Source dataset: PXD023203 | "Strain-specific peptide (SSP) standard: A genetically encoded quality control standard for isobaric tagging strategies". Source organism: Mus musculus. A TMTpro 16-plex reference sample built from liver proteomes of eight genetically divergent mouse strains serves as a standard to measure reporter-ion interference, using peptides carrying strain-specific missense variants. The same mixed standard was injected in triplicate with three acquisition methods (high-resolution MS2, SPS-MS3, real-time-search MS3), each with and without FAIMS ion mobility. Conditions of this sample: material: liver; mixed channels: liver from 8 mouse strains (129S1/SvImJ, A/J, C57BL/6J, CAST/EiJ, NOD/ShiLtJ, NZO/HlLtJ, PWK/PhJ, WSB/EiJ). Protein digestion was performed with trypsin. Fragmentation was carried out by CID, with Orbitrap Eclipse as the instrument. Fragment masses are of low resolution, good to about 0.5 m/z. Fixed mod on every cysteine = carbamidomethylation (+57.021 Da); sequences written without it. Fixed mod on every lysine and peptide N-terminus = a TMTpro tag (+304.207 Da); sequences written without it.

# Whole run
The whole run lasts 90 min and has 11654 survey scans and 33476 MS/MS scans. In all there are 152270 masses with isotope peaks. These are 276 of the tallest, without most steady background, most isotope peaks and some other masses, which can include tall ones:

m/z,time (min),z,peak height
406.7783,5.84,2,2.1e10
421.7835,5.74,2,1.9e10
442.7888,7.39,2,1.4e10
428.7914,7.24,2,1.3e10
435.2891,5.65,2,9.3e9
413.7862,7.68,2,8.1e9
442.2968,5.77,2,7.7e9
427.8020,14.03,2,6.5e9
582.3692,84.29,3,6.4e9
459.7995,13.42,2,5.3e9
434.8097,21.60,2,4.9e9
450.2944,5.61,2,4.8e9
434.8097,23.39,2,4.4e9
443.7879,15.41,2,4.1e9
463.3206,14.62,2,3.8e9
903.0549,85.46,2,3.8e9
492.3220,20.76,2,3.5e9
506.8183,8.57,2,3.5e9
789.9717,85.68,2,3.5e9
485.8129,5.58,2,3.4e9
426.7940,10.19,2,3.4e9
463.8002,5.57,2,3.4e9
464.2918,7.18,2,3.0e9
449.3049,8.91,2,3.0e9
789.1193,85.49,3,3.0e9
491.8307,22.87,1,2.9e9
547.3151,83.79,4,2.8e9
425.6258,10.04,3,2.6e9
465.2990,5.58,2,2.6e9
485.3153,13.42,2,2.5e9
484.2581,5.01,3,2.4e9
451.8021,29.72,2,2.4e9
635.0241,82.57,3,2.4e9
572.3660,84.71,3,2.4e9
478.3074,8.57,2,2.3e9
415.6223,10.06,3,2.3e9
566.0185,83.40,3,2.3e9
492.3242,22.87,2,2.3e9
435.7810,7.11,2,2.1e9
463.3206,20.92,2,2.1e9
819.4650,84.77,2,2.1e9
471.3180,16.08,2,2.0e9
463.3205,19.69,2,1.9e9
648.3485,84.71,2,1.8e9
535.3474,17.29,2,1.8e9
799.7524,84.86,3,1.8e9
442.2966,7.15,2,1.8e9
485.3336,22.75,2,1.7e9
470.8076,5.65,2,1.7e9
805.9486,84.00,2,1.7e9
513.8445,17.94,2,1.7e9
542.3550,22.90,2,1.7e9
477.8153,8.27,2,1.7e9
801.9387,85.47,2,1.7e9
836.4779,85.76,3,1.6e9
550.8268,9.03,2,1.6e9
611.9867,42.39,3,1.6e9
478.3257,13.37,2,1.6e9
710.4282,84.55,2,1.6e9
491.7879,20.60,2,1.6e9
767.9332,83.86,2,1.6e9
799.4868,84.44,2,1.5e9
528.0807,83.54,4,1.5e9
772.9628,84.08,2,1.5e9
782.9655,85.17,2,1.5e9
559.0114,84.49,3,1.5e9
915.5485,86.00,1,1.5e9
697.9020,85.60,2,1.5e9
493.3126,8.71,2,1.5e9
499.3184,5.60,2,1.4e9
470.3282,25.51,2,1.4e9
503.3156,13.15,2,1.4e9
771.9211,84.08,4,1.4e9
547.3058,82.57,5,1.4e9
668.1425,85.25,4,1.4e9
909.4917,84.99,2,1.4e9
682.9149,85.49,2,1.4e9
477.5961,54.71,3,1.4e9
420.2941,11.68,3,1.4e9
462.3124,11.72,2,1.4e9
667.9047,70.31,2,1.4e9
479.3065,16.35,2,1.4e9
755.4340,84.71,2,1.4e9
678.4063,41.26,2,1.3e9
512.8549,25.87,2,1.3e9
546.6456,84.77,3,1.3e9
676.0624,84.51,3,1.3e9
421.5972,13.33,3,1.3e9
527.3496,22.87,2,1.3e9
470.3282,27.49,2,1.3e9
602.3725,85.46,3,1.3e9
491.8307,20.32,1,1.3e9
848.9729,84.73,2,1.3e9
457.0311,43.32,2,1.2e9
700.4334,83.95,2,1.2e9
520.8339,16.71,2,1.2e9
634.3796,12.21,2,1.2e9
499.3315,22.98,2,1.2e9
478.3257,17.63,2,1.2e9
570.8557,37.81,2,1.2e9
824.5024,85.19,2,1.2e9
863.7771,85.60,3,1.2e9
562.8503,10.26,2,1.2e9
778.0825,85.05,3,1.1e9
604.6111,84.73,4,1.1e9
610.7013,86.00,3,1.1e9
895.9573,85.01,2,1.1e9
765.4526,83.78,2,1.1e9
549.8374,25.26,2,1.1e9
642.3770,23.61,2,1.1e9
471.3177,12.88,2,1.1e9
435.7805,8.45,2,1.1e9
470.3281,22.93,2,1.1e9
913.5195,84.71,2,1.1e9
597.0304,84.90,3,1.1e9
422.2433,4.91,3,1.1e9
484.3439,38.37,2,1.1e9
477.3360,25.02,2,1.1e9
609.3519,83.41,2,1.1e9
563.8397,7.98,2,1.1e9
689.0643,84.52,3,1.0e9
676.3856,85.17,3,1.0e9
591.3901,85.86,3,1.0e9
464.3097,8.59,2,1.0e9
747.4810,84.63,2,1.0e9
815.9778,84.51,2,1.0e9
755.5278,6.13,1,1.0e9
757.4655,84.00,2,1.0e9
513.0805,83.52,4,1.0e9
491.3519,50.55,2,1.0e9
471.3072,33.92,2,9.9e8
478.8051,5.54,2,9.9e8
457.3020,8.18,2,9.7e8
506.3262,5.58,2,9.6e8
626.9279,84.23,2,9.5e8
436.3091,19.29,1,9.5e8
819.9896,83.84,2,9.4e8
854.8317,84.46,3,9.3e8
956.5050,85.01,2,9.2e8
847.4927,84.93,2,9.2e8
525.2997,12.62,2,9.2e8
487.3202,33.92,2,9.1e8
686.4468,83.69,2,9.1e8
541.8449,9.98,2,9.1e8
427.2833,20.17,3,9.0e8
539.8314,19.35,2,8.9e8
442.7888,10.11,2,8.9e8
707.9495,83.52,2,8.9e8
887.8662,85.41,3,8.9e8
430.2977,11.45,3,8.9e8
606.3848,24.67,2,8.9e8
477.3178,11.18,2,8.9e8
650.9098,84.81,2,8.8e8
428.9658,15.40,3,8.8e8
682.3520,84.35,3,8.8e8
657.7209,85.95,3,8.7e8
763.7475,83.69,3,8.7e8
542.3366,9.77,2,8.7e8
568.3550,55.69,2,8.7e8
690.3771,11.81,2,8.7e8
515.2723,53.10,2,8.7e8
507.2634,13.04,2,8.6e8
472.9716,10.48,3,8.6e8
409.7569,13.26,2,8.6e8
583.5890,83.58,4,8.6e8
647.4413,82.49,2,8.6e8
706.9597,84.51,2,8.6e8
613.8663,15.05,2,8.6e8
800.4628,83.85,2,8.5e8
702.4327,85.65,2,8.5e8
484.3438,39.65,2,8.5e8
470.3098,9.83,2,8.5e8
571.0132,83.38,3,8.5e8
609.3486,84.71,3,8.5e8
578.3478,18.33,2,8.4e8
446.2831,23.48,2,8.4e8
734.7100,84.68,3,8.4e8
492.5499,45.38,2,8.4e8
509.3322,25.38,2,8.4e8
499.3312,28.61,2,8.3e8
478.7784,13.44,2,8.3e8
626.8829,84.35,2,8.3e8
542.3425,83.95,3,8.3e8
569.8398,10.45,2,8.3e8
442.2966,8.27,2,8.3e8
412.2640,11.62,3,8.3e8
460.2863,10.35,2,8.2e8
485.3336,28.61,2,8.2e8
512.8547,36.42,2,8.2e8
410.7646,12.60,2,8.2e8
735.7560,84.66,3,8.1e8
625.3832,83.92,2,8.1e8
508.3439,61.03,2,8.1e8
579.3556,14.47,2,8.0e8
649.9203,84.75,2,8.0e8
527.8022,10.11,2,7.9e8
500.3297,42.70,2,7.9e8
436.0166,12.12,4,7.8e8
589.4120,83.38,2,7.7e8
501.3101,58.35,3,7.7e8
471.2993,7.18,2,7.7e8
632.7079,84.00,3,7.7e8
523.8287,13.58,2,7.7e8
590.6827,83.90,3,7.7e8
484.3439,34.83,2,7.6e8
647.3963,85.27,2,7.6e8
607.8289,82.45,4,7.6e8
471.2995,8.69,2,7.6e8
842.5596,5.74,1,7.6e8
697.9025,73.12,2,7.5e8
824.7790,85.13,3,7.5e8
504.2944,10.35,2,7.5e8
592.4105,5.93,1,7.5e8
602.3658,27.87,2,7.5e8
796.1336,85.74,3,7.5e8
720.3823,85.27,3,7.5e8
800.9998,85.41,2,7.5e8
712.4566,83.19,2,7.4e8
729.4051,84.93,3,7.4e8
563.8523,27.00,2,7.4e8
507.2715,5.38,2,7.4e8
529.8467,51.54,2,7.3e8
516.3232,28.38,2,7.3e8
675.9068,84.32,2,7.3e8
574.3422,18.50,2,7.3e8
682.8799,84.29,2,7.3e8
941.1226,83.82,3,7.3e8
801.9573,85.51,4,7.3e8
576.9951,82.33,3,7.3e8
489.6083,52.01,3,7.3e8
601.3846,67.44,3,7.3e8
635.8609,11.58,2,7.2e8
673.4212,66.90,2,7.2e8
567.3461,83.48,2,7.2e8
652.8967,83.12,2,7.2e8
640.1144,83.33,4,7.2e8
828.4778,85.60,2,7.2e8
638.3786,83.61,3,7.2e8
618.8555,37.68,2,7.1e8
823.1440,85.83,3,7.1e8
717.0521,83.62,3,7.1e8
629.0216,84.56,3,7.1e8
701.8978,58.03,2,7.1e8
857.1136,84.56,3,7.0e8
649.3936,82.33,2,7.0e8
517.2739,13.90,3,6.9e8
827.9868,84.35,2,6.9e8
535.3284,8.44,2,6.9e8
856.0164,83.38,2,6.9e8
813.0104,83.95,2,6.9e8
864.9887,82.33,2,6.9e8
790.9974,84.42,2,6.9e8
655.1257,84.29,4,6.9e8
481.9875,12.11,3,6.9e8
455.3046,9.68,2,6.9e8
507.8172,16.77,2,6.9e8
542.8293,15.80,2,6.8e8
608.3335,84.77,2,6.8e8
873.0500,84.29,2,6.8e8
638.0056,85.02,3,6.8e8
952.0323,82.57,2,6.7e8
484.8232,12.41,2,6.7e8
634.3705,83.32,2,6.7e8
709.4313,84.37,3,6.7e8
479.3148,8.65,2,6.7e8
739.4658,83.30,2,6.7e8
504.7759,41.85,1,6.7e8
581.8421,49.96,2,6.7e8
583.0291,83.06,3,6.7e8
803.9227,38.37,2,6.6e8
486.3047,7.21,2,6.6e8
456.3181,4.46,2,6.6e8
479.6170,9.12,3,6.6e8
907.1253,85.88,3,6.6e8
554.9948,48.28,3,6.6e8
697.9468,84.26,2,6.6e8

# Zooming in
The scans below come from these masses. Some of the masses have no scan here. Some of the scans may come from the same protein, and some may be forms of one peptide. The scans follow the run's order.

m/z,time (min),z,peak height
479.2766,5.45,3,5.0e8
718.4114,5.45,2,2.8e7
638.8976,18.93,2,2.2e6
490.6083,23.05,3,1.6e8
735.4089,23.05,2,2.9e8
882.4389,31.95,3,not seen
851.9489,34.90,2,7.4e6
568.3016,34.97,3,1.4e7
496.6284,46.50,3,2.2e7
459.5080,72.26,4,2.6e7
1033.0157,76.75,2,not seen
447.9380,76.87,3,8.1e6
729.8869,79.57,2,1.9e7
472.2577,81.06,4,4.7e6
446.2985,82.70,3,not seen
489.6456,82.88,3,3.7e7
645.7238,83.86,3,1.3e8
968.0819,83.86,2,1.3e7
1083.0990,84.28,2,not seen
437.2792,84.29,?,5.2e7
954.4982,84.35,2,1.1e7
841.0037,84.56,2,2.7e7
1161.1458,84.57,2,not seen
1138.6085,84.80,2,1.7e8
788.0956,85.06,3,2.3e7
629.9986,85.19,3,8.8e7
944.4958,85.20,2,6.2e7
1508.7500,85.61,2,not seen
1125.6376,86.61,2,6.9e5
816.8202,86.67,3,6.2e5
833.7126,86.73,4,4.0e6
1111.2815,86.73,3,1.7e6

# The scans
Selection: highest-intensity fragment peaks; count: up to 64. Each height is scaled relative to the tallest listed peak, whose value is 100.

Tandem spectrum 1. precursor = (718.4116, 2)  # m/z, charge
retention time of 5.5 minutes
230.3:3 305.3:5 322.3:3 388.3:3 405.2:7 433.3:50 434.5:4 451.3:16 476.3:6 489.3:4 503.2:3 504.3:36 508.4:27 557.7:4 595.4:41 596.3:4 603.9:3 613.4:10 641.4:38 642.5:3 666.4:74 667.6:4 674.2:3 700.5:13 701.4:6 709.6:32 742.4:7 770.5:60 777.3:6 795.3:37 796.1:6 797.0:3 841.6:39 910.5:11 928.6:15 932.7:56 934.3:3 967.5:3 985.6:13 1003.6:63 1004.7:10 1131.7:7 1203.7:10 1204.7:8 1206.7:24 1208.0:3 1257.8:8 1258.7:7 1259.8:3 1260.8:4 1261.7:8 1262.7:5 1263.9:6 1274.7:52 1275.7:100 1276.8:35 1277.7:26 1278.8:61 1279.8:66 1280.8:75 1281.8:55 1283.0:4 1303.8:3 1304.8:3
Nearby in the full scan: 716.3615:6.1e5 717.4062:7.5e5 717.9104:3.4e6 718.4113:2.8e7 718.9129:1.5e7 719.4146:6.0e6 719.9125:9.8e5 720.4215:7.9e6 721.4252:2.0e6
Matched peaks:
a1	405.2
b1	433.3
b1 isotope	434.5
y1	451.3
a2	476.3
b2	504.3
y2	508.4
y3	595.4
y3 isotope	596.3
a3	613.4
b3	641.4
b3 isotope	642.5
y4	666.4
y4 isotope	667.6
precursor-H2O 2+	709.6
b4	770.5
y5	795.3
b5	841.6
b6-H2O	910.5
b6	928.6
y6	932.7
b7-H2O	967.5
b7 or y7-H2O	985.6
y7	1003.6
y7 isotope	1004.7
Best candidate: QAHEASGK (confident, 99%)

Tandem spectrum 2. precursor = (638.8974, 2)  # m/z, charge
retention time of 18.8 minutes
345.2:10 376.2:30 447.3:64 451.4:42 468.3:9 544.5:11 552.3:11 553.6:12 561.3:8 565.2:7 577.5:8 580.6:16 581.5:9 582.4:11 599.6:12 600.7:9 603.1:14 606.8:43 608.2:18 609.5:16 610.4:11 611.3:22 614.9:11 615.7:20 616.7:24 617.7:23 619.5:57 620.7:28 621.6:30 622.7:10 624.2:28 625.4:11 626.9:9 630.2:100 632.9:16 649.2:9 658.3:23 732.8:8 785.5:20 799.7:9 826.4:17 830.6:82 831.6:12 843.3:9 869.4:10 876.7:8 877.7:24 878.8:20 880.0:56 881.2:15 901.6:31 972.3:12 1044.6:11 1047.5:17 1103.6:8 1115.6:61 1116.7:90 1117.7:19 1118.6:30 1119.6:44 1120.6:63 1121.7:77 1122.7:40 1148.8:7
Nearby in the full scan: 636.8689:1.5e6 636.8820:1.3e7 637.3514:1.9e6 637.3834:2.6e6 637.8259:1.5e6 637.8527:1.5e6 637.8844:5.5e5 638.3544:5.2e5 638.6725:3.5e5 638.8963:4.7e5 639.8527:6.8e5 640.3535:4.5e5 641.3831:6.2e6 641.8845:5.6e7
Matched peaks:
b1	376.2
b2	447.3
y1	451.4
b3	544.5
y3	619.5
y3 isotope	620.7
precursor-H2O 2+	630.2
b4	658.3
b6	826.4
y5	830.6
y5 isotope	831.6
y6	901.6
Best candidate: AAPNPAK (doubtful, 35%)

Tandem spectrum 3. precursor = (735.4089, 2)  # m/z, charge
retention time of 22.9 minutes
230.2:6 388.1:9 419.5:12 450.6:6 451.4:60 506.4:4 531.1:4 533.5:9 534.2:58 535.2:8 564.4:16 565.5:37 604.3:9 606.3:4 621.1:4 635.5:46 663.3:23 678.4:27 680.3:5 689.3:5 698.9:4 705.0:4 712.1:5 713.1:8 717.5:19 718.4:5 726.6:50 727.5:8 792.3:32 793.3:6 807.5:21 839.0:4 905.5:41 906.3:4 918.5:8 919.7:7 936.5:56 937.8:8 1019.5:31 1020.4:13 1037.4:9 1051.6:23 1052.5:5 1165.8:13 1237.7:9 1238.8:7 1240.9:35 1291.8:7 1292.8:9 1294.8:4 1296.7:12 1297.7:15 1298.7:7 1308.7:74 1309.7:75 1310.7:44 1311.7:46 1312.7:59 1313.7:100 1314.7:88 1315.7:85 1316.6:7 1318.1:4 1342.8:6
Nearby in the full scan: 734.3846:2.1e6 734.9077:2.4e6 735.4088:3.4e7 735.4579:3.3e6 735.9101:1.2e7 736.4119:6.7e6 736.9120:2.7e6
Matched peaks:
b1	419.5
y1	451.4
a2	506.4
b2	534.2
b2 isotope	535.2
y2	565.5
b3	663.3
y3	678.4
precursor-H2O 2+	726.6
b4	792.3
b4 isotope	793.3
y4	807.5
b5	905.5
b5 isotope	906.3
y5-H2O	918.5
y5	936.5
b6	1019.5
b6 isotope	1020.4
y6	1051.6
y6 isotope	1052.5
Best candidate: NDEELNK (confident, 99%)

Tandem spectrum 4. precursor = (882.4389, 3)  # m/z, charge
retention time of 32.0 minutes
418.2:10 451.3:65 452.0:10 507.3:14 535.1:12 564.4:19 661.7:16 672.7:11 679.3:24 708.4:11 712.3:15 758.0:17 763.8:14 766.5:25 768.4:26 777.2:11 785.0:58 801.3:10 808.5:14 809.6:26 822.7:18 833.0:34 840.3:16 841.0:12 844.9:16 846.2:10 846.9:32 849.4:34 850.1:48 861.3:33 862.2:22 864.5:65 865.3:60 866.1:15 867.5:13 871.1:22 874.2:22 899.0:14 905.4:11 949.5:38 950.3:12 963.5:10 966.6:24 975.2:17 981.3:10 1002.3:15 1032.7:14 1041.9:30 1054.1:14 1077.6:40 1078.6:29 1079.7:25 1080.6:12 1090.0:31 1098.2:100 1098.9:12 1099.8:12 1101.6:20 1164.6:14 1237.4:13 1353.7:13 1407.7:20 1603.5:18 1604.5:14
Matched peaks:
y1	451.3
y2	564.4
y3	679.3
y4	766.5
b10 2+	768.4
y11 2+	785.0
b11 2+	833.0
y5	867.5
b5	949.5
b5 isotope	950.3
y6-H2O	963.5
b14-H2O 2+	975.2
b15-H2O 2+	1032.7
b15 2+	1041.9
b6	1077.6
b6 isotope	1078.6
b16 2+	1098.2
b7	1164.6
y9	1353.7
b9	1407.7
Best candidate: CEQQVQSQDQENTSDLK (confident, 99%)

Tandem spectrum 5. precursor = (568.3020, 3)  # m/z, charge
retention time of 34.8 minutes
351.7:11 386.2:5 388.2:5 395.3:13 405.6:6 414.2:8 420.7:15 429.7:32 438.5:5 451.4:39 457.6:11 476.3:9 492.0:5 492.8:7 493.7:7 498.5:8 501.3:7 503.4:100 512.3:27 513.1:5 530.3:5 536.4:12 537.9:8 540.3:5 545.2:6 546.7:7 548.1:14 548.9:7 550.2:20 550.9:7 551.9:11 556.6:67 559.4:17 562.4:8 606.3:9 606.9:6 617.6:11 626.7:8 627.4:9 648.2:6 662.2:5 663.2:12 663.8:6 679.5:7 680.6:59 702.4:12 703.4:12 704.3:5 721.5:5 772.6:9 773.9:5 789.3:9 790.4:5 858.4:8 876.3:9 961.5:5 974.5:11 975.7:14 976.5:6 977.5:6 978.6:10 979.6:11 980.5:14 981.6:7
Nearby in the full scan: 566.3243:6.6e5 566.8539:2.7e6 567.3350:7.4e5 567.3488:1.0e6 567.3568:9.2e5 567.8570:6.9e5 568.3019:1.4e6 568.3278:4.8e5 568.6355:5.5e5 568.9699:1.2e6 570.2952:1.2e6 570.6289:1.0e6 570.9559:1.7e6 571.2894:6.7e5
Matched peaks:
b5 2+	395.3
y4 2+	414.2
b6-H2O 2+	429.7
y1	451.4
b2	476.3
y6 2+	501.3
b7-H2O 2+	503.4
b7 2+	512.3
precursor-H2O 3+	562.4
b9 2+	626.7
y3	680.6
b4	702.4
b5	789.3
b5 isotope	790.4
b6-H2O	858.4
b6	876.3
Best candidate: GNPESSFNDK (confident, 99%)

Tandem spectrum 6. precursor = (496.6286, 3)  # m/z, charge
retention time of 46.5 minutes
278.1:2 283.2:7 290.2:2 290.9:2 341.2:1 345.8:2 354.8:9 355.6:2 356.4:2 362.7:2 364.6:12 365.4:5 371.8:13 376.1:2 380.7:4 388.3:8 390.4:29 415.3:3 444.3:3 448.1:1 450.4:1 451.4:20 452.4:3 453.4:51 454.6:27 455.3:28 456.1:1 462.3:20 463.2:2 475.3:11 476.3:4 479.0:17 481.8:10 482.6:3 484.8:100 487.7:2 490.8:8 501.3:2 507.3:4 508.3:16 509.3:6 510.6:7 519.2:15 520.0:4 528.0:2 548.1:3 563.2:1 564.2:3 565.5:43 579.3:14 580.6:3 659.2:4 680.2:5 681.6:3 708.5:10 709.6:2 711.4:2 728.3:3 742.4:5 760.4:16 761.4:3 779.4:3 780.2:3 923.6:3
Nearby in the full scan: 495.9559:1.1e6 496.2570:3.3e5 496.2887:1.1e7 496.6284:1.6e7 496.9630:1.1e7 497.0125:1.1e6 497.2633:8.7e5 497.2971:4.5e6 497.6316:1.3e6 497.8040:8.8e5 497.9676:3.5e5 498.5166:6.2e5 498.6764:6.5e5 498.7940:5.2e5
Matched peaks:
y3 2+	364.6
b5-H2O 2+	371.8
b5 2+	380.7
y4 2+	415.3
y1	451.4
y1 isotope	452.4
b6-H2O 2+	453.4
b6 2+	462.3
b2	475.3
b2 isotope	476.3
precursor-H2O 3+	490.8
y6 2+	507.3
b7 2+	519.2
y2	565.5
b5-H2O	742.4
b5	760.4
b5 isotope	761.4
b6	923.6
Best candidate: GLPSTYNK (confident, 99%)

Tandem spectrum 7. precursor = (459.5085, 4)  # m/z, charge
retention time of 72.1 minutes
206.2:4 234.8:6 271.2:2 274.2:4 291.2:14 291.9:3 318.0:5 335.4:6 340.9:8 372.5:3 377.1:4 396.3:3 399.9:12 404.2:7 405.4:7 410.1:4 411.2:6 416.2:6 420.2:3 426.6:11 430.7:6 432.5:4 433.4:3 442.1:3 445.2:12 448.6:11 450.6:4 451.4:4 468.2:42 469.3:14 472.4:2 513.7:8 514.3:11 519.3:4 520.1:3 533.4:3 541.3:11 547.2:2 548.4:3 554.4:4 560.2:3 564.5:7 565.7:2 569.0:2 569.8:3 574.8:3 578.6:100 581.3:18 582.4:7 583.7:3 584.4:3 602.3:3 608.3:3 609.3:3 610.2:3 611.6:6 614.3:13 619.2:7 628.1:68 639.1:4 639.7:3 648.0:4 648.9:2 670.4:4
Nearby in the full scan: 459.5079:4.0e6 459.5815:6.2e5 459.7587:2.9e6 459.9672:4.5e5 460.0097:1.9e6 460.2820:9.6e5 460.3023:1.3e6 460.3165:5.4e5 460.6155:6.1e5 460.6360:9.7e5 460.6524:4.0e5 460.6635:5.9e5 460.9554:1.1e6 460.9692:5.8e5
Matched peaks:
y2	274.2
y5 2+	291.2
b4 2+	399.9
b1	404.2
y3	411.2
y4	468.2
y4 isotope	469.3
b6 2+	514.3
b2	541.3
b7 2+	578.6
y5	581.3
y5 isotope	582.4
b8 2+	628.1
Best candidate: VHQEIDEVIGHVR (confident, 99%)

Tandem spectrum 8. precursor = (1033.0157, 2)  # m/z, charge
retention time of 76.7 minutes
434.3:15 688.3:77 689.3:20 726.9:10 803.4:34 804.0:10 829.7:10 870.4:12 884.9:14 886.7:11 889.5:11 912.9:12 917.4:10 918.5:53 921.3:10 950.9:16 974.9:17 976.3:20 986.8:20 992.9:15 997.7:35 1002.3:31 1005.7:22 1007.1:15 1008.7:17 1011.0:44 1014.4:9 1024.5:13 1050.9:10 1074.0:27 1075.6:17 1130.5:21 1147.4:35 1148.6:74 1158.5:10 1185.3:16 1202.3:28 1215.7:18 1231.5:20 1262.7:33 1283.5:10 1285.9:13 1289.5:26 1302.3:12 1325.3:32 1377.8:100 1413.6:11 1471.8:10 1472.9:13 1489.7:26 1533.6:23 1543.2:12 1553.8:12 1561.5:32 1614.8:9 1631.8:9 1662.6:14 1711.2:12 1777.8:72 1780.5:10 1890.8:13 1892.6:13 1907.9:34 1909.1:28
Matched peaks:
b1	434.3
y6	688.3
y6 isotope	689.3
y7	803.4
y8	917.4
b6	918.5
y10-NH3 or b8-H2O	1130.5
y10	1147.4
b8	1148.6
y11 or b9	1262.7
b10	1377.8
y13-H2O	1471.8
y13	1489.7
b12	1533.6
y15-NH3	1614.8
y15	1631.8
b14	1777.8
b15	1890.8
Best candidate: EAAQVDMVNDGVEDLR (confident, 99%)

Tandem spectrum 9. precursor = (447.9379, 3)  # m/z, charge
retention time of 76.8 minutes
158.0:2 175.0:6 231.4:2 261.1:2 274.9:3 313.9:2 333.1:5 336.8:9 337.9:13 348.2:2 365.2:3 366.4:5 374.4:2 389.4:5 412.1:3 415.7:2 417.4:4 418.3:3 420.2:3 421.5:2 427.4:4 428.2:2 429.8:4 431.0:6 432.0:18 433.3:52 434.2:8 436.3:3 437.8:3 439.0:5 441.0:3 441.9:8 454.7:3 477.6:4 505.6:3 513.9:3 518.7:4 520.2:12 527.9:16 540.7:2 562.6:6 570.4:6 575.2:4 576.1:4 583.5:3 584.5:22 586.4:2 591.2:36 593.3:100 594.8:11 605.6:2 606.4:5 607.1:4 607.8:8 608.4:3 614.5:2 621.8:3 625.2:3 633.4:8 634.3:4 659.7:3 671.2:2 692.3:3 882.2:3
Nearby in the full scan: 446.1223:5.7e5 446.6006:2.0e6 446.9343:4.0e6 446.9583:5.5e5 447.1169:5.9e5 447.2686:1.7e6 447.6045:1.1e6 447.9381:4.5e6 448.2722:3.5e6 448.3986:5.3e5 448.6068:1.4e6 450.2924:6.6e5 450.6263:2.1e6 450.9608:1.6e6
Matched peaks:
y1	175.0
a1	433.3
y4	520.2
b6 2+	527.9
b7 2+	584.5
b2	608.4
y5	633.4
y5 isotope	634.3
Best candidate: RFTLMTLR (confident, 99%)

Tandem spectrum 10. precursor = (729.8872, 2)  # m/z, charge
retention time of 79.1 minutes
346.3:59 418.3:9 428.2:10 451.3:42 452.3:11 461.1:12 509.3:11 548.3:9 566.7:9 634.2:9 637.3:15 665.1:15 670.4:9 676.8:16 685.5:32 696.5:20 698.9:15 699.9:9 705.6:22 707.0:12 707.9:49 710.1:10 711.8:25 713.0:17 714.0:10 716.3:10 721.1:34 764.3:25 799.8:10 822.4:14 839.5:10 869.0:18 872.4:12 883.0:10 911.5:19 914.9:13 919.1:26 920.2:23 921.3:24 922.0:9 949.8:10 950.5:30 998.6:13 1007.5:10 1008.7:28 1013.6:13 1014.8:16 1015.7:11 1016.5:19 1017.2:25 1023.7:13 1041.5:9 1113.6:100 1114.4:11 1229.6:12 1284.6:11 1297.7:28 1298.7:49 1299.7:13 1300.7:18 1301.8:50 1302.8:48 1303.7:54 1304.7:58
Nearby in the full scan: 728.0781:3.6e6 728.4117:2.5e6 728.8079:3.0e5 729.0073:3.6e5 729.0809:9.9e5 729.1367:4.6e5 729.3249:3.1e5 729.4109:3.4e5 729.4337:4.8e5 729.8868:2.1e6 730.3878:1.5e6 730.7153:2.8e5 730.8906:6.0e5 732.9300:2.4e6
Matched peaks:
y3	346.3
y4	461.1
b2	509.3
y5 or b3-H2O	548.3
a4	637.3
precursor-H2O 2+	721.1
b5	764.3
b6	911.5
y9	950.5
b7	998.6
b8	1113.6
b8 isotope	1114.4
b10	1284.6
Best candidate: GFGVVFSN(deam)GNR (confident, 98%)

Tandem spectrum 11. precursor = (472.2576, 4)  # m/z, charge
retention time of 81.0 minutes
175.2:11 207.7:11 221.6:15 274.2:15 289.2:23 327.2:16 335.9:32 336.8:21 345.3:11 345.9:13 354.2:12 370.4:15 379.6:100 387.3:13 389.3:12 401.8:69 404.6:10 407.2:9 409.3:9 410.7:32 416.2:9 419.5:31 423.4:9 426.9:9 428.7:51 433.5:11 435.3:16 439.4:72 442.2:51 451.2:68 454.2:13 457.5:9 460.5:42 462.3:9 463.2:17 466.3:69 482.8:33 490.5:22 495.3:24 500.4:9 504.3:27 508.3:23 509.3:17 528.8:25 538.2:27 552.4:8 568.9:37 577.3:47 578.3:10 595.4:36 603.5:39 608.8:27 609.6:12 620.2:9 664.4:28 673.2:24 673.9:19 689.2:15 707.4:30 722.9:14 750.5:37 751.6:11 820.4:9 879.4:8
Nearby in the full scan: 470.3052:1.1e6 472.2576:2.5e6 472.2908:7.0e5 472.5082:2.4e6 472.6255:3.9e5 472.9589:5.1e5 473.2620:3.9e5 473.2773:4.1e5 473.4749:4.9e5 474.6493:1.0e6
Matched peaks:
y1	175.2
y2	274.2
b3 2+	335.9
b7 3+	379.6
y3	387.3
b8 3+	428.7
b1	442.2
b6 2+	504.3
y9 2+	552.4
b7 2+	568.9
y5	603.5
y10 2+	608.8
y12 2+	722.9
y6 or b10 2+	750.5
y7	879.4
Best candidate: HVELSHEFESLVR (confident, 99%)

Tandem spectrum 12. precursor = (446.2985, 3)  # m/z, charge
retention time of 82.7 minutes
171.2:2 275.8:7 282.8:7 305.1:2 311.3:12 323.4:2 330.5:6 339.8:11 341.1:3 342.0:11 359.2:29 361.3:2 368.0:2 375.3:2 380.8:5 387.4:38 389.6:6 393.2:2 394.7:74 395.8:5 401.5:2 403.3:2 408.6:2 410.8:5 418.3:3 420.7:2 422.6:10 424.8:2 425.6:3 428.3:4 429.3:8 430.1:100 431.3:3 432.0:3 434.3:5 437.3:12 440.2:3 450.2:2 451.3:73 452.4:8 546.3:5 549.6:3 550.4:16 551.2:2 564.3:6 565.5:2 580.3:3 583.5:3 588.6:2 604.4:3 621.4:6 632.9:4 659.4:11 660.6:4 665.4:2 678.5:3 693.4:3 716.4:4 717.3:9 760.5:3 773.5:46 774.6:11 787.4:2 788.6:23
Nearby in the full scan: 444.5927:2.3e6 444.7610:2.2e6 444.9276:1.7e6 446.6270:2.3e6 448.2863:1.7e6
Matched peaks:
y3 2+	311.3
y4 2+	339.8
b5 2+	359.2
b6 2+	387.4
y1	451.3
y1 isotope	452.4
y2	564.3
y2 isotope	565.5
y3-NH3	604.4
y3	621.4
b4	659.4
y4	678.5
b5	716.4
b6	773.5
b6 isotope	774.6
Best candidate: AGLIGGIK (confident, 99%)

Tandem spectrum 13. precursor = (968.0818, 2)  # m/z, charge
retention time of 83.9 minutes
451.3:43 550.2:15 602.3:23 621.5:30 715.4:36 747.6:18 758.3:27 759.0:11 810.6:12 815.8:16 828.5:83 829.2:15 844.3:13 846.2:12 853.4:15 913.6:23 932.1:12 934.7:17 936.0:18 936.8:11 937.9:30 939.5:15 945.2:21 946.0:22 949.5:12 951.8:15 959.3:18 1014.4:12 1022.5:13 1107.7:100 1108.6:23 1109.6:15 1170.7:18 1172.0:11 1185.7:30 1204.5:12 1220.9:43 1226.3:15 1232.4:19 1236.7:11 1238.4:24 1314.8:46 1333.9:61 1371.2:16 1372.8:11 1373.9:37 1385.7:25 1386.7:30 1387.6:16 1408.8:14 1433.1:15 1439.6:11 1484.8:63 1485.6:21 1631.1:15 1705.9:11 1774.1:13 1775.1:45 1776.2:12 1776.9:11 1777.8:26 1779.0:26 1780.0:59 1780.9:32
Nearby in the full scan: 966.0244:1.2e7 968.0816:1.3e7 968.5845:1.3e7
Matched peaks:
y1	451.3
y2	550.2
b3	602.3
y3	621.5
b4	715.4
b5-H2O	810.6
b5	828.5
y5	913.6
precursor-H2O 2+	959.3
b7	1022.5
y7	1107.7
y7 isotope	1108.6
b8	1185.7
y8	1220.9
b9	1314.8
y9	1333.9
b10	1385.7
y10	1433.1
b11	1484.8
Best candidate: PTVILHGYEAVK (confident, 99%)

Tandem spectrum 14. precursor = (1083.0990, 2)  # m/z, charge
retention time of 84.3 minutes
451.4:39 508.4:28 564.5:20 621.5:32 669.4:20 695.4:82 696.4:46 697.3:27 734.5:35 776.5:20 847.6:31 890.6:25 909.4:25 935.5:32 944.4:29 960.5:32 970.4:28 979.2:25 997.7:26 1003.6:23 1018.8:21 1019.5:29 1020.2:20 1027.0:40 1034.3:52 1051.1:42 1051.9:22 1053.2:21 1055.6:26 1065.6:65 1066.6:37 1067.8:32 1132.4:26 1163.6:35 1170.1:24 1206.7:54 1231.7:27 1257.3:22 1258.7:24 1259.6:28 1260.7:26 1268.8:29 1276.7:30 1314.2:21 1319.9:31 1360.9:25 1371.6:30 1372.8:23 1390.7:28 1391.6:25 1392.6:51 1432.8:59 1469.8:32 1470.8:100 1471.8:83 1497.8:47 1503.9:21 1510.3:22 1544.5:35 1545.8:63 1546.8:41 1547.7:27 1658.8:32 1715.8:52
Matched peaks: none
Best candidate: no confident match

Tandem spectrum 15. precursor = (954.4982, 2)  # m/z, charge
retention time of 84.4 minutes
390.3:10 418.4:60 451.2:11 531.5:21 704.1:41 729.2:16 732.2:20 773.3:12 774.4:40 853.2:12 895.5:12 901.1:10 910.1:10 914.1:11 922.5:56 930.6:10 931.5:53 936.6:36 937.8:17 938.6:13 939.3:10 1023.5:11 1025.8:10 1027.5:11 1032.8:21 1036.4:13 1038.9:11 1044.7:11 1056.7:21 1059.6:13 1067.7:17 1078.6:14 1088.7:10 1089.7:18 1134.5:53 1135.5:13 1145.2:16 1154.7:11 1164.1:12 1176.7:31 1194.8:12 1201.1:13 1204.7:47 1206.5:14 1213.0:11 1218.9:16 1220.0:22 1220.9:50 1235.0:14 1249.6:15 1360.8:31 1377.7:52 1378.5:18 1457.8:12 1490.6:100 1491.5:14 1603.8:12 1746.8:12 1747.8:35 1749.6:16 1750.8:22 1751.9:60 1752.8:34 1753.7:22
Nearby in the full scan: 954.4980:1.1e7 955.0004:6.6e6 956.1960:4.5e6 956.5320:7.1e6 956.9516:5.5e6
Matched peaks:
a1	390.3
b1	418.4
b2	531.5
b5	774.4
b8	1089.7
y10	1134.5
y10 isotope	1135.5
b9	1204.7
y11	1249.6
y13	1377.7
y13 isotope	1378.5
y14	1490.6
y14 isotope	1491.5
Best candidate: ILGADTS(fo)VDLEETGR (doubtful, 20%); ILGADT(fo)SVDLEETGR (doubtful, 15%)
The site of the modification is ambiguous.

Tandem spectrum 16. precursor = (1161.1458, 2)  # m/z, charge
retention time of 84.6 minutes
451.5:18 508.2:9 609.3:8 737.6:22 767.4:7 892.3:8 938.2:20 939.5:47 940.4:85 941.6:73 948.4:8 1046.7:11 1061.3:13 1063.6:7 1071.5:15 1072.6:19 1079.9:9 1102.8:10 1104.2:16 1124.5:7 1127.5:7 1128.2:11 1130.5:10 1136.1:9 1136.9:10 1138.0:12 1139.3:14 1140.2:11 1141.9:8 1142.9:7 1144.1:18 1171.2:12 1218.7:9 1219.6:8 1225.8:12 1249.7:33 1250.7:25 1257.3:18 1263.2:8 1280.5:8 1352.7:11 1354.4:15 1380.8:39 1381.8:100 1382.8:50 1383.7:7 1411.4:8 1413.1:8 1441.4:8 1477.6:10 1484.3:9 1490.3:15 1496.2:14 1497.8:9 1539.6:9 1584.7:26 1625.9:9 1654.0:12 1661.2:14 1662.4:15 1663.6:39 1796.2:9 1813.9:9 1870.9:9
Matched peaks:
y1	451.5
y2	508.2
y3	609.3
b1	737.6
b3	939.5
y6	940.4
y7	1071.5
b4	1102.8
y8	1218.7
y8 isotope	1219.6
b5	1249.7
b5 isotope	1250.7
b6	1380.8
y9	1381.8
y9 isotope	1382.8
b7	1477.6
Best candidate: KSDYFMPFSTGK at M+1 (confident, 99%)

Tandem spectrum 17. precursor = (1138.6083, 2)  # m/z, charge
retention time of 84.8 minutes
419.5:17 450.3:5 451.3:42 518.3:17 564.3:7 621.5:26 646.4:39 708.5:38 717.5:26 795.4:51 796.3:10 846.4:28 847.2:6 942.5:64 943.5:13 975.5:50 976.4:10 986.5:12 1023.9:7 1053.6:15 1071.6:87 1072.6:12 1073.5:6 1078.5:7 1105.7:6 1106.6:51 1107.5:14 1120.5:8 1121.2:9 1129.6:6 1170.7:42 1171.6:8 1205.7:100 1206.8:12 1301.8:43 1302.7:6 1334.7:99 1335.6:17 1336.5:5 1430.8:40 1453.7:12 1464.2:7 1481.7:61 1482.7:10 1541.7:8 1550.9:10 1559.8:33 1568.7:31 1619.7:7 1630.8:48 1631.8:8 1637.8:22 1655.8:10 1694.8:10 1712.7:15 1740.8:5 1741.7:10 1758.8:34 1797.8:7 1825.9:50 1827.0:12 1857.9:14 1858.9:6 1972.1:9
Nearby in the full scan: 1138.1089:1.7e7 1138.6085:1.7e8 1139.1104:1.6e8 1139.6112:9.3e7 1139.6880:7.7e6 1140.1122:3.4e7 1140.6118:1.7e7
Matched peaks:
b1	419.5
y1	451.3
b2	518.3
y2	564.3
y3	621.5
b3	646.4
y4	708.5
b4	717.5
y5	795.4
y5 isotope	796.3
b5	846.4
b5 isotope	847.2
y6	942.5
y6 isotope	943.5
b6	975.5
b6 isotope	976.4
y7-H2O	1053.6
y7	1071.6
y7 isotope	1072.6
a7	1078.5
b7	1106.6
b7 isotope	1107.5
precursor-H2O 2+	1129.6
y8	1170.7
y8 isotope	1171.6
b8	1205.7
b8 isotope	1206.8
y9	1301.8
y9 isotope	1302.7
b9	1334.7
b9 isotope	1335.6
y10	1430.8
a10	1453.7
b10	1481.7
b10 isotope	1482.7
y11-H2O	1541.7
b11-H2O	1550.9
y11	1559.8
b11	1568.7
y12	1630.8
y12 isotope	1631.8
b12-H2O	1637.8
b12	1655.8
b13-H2O	1694.8
b13	1712.7
y13-H2O	1740.8
y13	1758.8
b14	1825.9
b14 isotope	1827.0
y14	1857.9
y14 isotope	1858.9
Best candidate: NVQAEEMVEFSSGLK (confident, 99%)

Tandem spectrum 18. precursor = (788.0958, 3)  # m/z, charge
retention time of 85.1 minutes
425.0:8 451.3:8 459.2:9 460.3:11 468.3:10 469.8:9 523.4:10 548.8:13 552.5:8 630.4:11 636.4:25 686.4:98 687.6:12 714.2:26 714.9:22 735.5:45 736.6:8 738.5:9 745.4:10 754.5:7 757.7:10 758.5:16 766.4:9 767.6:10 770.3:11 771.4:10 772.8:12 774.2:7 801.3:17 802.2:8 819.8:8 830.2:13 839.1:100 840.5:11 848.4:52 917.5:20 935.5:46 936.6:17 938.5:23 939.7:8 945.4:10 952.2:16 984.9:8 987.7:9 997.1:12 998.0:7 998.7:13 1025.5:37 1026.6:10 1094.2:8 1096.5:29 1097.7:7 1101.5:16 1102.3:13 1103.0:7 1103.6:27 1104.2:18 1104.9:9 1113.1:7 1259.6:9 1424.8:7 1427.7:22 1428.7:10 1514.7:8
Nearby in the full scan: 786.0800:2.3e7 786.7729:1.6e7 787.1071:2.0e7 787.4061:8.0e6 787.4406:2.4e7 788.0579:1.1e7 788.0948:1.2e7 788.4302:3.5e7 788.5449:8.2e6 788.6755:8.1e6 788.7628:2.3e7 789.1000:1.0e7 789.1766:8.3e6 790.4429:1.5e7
Matched peaks:
b5 2+	425.0
y4	460.3
y8 2+	469.8
b2	523.4
y10 2+	548.8
y11 2+	630.4
b3	636.4
y6	686.4
y6 isotope	687.6
y13 2+	714.2
b4	735.5
b4 isotope	736.6
y14 2+	757.7
y7	801.3
y7 isotope	802.2
b13 2+	839.1
b5	848.4
b6-H2O	917.5
b6	935.5
b6 isotope	936.6
y8	938.5
b15 2+	952.2
b16 2+	987.7
y9	1025.5
y9 isotope	1026.6
y10	1096.5
b8	1103.6
y11	1259.6
b11	1424.8
y13	1427.7
y13 isotope	1428.7
y14	1514.7
Best candidate: AFIVLSPAYASHDPEALTR (confident, 99%)

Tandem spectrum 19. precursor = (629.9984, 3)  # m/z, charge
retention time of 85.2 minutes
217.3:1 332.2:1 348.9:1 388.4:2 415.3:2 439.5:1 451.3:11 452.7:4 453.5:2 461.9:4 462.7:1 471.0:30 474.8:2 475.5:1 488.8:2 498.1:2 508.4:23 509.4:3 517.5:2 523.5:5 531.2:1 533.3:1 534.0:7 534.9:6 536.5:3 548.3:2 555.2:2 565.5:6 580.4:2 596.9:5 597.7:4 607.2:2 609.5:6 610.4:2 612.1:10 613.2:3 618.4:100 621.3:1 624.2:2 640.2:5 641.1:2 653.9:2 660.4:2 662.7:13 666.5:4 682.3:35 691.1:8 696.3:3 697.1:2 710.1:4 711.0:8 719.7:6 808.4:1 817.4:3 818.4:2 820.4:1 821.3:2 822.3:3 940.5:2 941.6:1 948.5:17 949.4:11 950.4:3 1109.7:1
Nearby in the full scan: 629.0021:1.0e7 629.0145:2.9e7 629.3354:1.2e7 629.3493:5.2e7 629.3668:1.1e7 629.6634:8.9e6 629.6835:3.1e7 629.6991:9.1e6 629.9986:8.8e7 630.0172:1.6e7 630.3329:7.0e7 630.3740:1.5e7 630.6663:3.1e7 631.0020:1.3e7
Matched peaks:
y1	451.3
y6-H2O 2+	461.9
y6 2+	471.0
b5 2+	474.8
y2	508.4
y2 isotope	509.4
b6 2+	523.5
y7 2+	536.5
b7 2+	596.9
y3	609.5
y3 isotope	610.4
b9-H2O 2+ or y9-H2O 2+	682.3
b9 2+	691.1
y4	696.3
b4	817.4
b4 isotope	818.4
b5	948.5
b5 isotope	949.4
Best candidate: SDYFMPFSTGK (confident, 99%)

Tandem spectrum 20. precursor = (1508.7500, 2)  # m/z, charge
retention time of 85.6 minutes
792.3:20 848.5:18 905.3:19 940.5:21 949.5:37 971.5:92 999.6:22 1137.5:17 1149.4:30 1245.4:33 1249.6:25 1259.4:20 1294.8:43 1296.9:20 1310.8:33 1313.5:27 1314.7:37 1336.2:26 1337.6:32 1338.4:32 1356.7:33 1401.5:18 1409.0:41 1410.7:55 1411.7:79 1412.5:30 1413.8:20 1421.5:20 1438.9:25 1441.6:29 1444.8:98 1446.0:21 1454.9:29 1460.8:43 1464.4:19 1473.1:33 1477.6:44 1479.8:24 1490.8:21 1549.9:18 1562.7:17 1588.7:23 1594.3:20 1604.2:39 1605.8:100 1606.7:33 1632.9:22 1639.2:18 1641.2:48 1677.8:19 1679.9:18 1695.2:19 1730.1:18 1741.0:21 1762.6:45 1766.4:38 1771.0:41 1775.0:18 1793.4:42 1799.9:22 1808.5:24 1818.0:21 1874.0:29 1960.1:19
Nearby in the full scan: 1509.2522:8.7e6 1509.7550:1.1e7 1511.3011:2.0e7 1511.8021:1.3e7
Matched peaks:
b4	792.3
y6	940.5
b7	1149.4
y9	1314.7
b9	1411.7
b10-H2O or y11-H2O	1490.8
y12	1605.8
y12 isotope	1606.7
Best candidate: EFPNPEMFDPGHFLNGNGNFK (fairly confident, 90%)

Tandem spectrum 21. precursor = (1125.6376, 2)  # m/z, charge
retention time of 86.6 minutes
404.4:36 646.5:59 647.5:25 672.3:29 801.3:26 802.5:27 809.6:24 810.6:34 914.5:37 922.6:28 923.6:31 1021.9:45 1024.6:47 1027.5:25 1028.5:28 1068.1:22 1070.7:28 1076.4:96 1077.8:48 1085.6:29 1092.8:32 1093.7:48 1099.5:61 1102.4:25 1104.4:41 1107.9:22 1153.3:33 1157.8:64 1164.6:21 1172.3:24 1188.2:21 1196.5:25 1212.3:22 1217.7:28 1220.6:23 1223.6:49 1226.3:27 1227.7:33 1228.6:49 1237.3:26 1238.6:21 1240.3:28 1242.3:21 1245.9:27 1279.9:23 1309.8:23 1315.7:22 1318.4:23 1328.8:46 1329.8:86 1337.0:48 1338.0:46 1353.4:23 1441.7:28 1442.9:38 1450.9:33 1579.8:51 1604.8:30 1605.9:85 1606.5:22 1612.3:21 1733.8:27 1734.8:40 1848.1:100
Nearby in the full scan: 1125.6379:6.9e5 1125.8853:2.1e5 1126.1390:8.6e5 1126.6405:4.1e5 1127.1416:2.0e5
Matched peaks:
b1	404.4
b3	646.5
b3 isotope	647.5
y7	672.3
y8	801.3
b4	809.6
y9	914.5
b5	922.6
y10	1027.5
b8	1223.6
y12	1227.7
y13	1328.8
b9	1337.0
b9 isotope	1338.0
y14	1441.7
y15	1604.8
y16	1733.8
Best candidate: VLEYLTAEILELAGNAAR (confident, 99%)

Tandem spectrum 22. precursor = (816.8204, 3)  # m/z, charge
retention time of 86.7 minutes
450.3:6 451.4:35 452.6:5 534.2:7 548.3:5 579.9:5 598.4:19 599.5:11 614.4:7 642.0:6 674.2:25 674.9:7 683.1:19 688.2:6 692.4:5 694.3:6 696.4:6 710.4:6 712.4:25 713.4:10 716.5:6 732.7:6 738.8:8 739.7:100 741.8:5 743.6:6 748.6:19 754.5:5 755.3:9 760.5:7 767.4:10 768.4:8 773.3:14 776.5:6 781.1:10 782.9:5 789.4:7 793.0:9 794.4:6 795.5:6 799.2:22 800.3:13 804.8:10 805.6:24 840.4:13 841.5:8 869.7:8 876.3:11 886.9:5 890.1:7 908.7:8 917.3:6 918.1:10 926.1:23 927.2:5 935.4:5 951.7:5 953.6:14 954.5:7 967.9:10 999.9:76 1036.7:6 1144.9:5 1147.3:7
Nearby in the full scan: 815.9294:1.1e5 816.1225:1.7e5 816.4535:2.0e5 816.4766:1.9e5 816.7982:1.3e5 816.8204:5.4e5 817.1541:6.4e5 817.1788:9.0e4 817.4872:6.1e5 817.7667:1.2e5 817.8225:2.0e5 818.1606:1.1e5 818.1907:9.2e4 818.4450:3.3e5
Matched peaks:
y1	451.4
y2	598.4
b3	694.3
y3	712.4
y3 isotope	713.4
b10-H2O 2+	739.7
y11 2+ or b11 2+	804.8
y4	840.4
y5	953.6
b14 2+	999.9
Best candidate: M(ox)ELFLILTTILQNFK (confident, 99%)

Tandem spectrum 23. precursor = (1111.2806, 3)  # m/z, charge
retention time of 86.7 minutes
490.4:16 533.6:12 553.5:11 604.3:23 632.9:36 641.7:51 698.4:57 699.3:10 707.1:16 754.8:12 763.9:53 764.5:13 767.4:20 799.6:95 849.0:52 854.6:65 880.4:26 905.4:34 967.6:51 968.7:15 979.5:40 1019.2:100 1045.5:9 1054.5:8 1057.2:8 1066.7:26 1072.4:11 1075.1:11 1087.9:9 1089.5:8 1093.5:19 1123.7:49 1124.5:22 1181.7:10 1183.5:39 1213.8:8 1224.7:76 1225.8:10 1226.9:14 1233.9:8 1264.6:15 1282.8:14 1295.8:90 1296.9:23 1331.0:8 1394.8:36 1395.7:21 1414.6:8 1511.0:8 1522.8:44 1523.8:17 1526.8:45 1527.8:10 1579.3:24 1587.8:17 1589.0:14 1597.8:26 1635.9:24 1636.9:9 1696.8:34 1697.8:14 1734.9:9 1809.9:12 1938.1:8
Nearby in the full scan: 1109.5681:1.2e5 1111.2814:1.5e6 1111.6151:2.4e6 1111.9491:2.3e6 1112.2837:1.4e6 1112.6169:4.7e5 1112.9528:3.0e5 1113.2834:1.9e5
Matched peaks:
b6 2+	490.4
b3	604.3
b11 2+	763.9
y6	767.4
b12 2+	799.6
b13 2+	849.0
y7	854.6
b5	880.4
b14 2+	905.4
y8	967.6
y8 isotope	968.7
b6	979.5
b16 2+	1019.2
b17-H2O 2+	1045.5
b17 2+	1054.5
y9	1066.7
y10	1123.7
y10 isotope	1124.5
b8	1181.7
b20 2+	1183.5
y11	1224.7
y11 isotope	1225.8
y23 2+	1226.9
b9-H2O	1264.6
y12	1295.8
y12 isotope	1296.9
y13	1394.8
y13 isotope	1395.7
y26 2+	1414.6
b26 2+	1511.0
y14	1522.8
y14 isotope	1523.8
b11	1526.8
b11 isotope	1527.8
b27 2+	1579.3
b12	1597.8
y15	1635.9
y15 isotope	1636.9
b13	1696.8
b13 isotope	1697.8
b14	1809.9
b15	1938.1
Best candidate: EAVFEVSDTMIAVLQVATGVISTLQIHR (confident, 99%)

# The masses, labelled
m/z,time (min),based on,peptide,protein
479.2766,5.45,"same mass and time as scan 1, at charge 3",QAHEASGK,Asl
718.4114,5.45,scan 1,QAHEASGK,Asl
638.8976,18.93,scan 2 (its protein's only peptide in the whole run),AAPNPAK (only a guess),"Stau1, if the peptide is right (rests on one peptide)"
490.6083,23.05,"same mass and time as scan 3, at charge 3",NDEELNK,H2ax (or a close relative)
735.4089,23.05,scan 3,NDEELNK,H2ax (or a close relative)
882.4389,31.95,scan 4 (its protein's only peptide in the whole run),CEQQVQSQDQENTSDLK,Lrrfip1 (rests on one peptide)
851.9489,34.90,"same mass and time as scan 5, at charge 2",GNPESSFNDK,Cyp2d26
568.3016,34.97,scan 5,GNPESSFNDK,Cyp2d26
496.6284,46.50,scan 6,GLPSTYNK,Asl
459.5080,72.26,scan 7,VHQEIDEVIGHVR,Cyp2d26
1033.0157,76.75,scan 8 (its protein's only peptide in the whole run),EAAQVDMVNDGVEDLR,Gstp2 (rests on one peptide)
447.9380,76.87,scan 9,RFTLMTLR,Cyp2c29 (or a close relative)
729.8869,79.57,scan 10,GFGVVFSN(deam)GNR,Cyp2c29
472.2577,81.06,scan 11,HVELSHEFESLVR,Ddc
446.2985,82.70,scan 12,AGLIGGIK,Ddc
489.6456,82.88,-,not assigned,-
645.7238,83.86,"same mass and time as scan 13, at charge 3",PTVILHGYEAVK,Cyp2c29
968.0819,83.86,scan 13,PTVILHGYEAVK,Cyp2c29
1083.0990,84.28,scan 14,not assigned,-
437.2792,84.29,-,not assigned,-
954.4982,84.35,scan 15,ILGADTS(fo)VDLEETGR (only a guess),"Atp5f1a, if the peptide is right"
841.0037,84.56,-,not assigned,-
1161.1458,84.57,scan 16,KSDYFMPFSTGK at M+1,Cyp2c29 (or a close relative)
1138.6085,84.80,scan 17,NVQAEEMVEFSSGLK,Atp5f1a
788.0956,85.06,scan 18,AFIVLSPAYASHDPEALTR,Acsm5
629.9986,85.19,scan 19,SDYFMPFSTGK,Cyp2c29 (or a close relative)
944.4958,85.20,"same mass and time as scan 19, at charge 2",SDYFMPFSTGK,Cyp2c29 (or a close relative)
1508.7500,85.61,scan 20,EFPNPEMFDPGHFLNGNGNFK,Cyp2c29
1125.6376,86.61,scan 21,VLEYLTAEILELAGNAAR,H2ax (or a close relative)
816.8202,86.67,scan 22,M(ox)ELFLILTTILQNFK,Cyp2c29 (or a close relative)
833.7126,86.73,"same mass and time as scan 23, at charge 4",EAVFEVSDTMIAVLQVATGVISTLQIHR,Asl
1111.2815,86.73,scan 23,EAVFEVSDTMIAVLQVATGVISTLQIHR,Asl

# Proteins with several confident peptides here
- Scans 1, 6 and 23: 3 peptides of Argininosuccinate lyase (Asl, Q91YI0). These scans cover residues 316-323, 330-357 and 386-393 of its 464 residues.
- Scans 3 and 21: 2 peptides of Histone H2AX (H2ax, P27661). These scans cover residues 55-72 and 90-96 of its 143 residues. Each could also come from a close relative.
- Scans 5 and 7: 2 peptides of Cytochrome P450 2D26 (Cyp2d26, Q8CIM7). These scans cover residues 287-296 and 334-346 of its 500 residues.
- Scans 9, 10, 13, 16, 19, 20 and 22: 7 peptides of Cytochrome P450 2C29 (Cyp2c29, Q64458). These scans cover residues 73-84, 109-119, 125-132, 400-432 and 443-457 of its 490 residues. 4 of the peptides could also come from a close relative.
- Scans 11 and 12: 2 peptides of Aromatic-L-amino-acid decarboxylase (Ddc, O88533). These scans cover residues 198-205 and 381-393 of its 480 residues.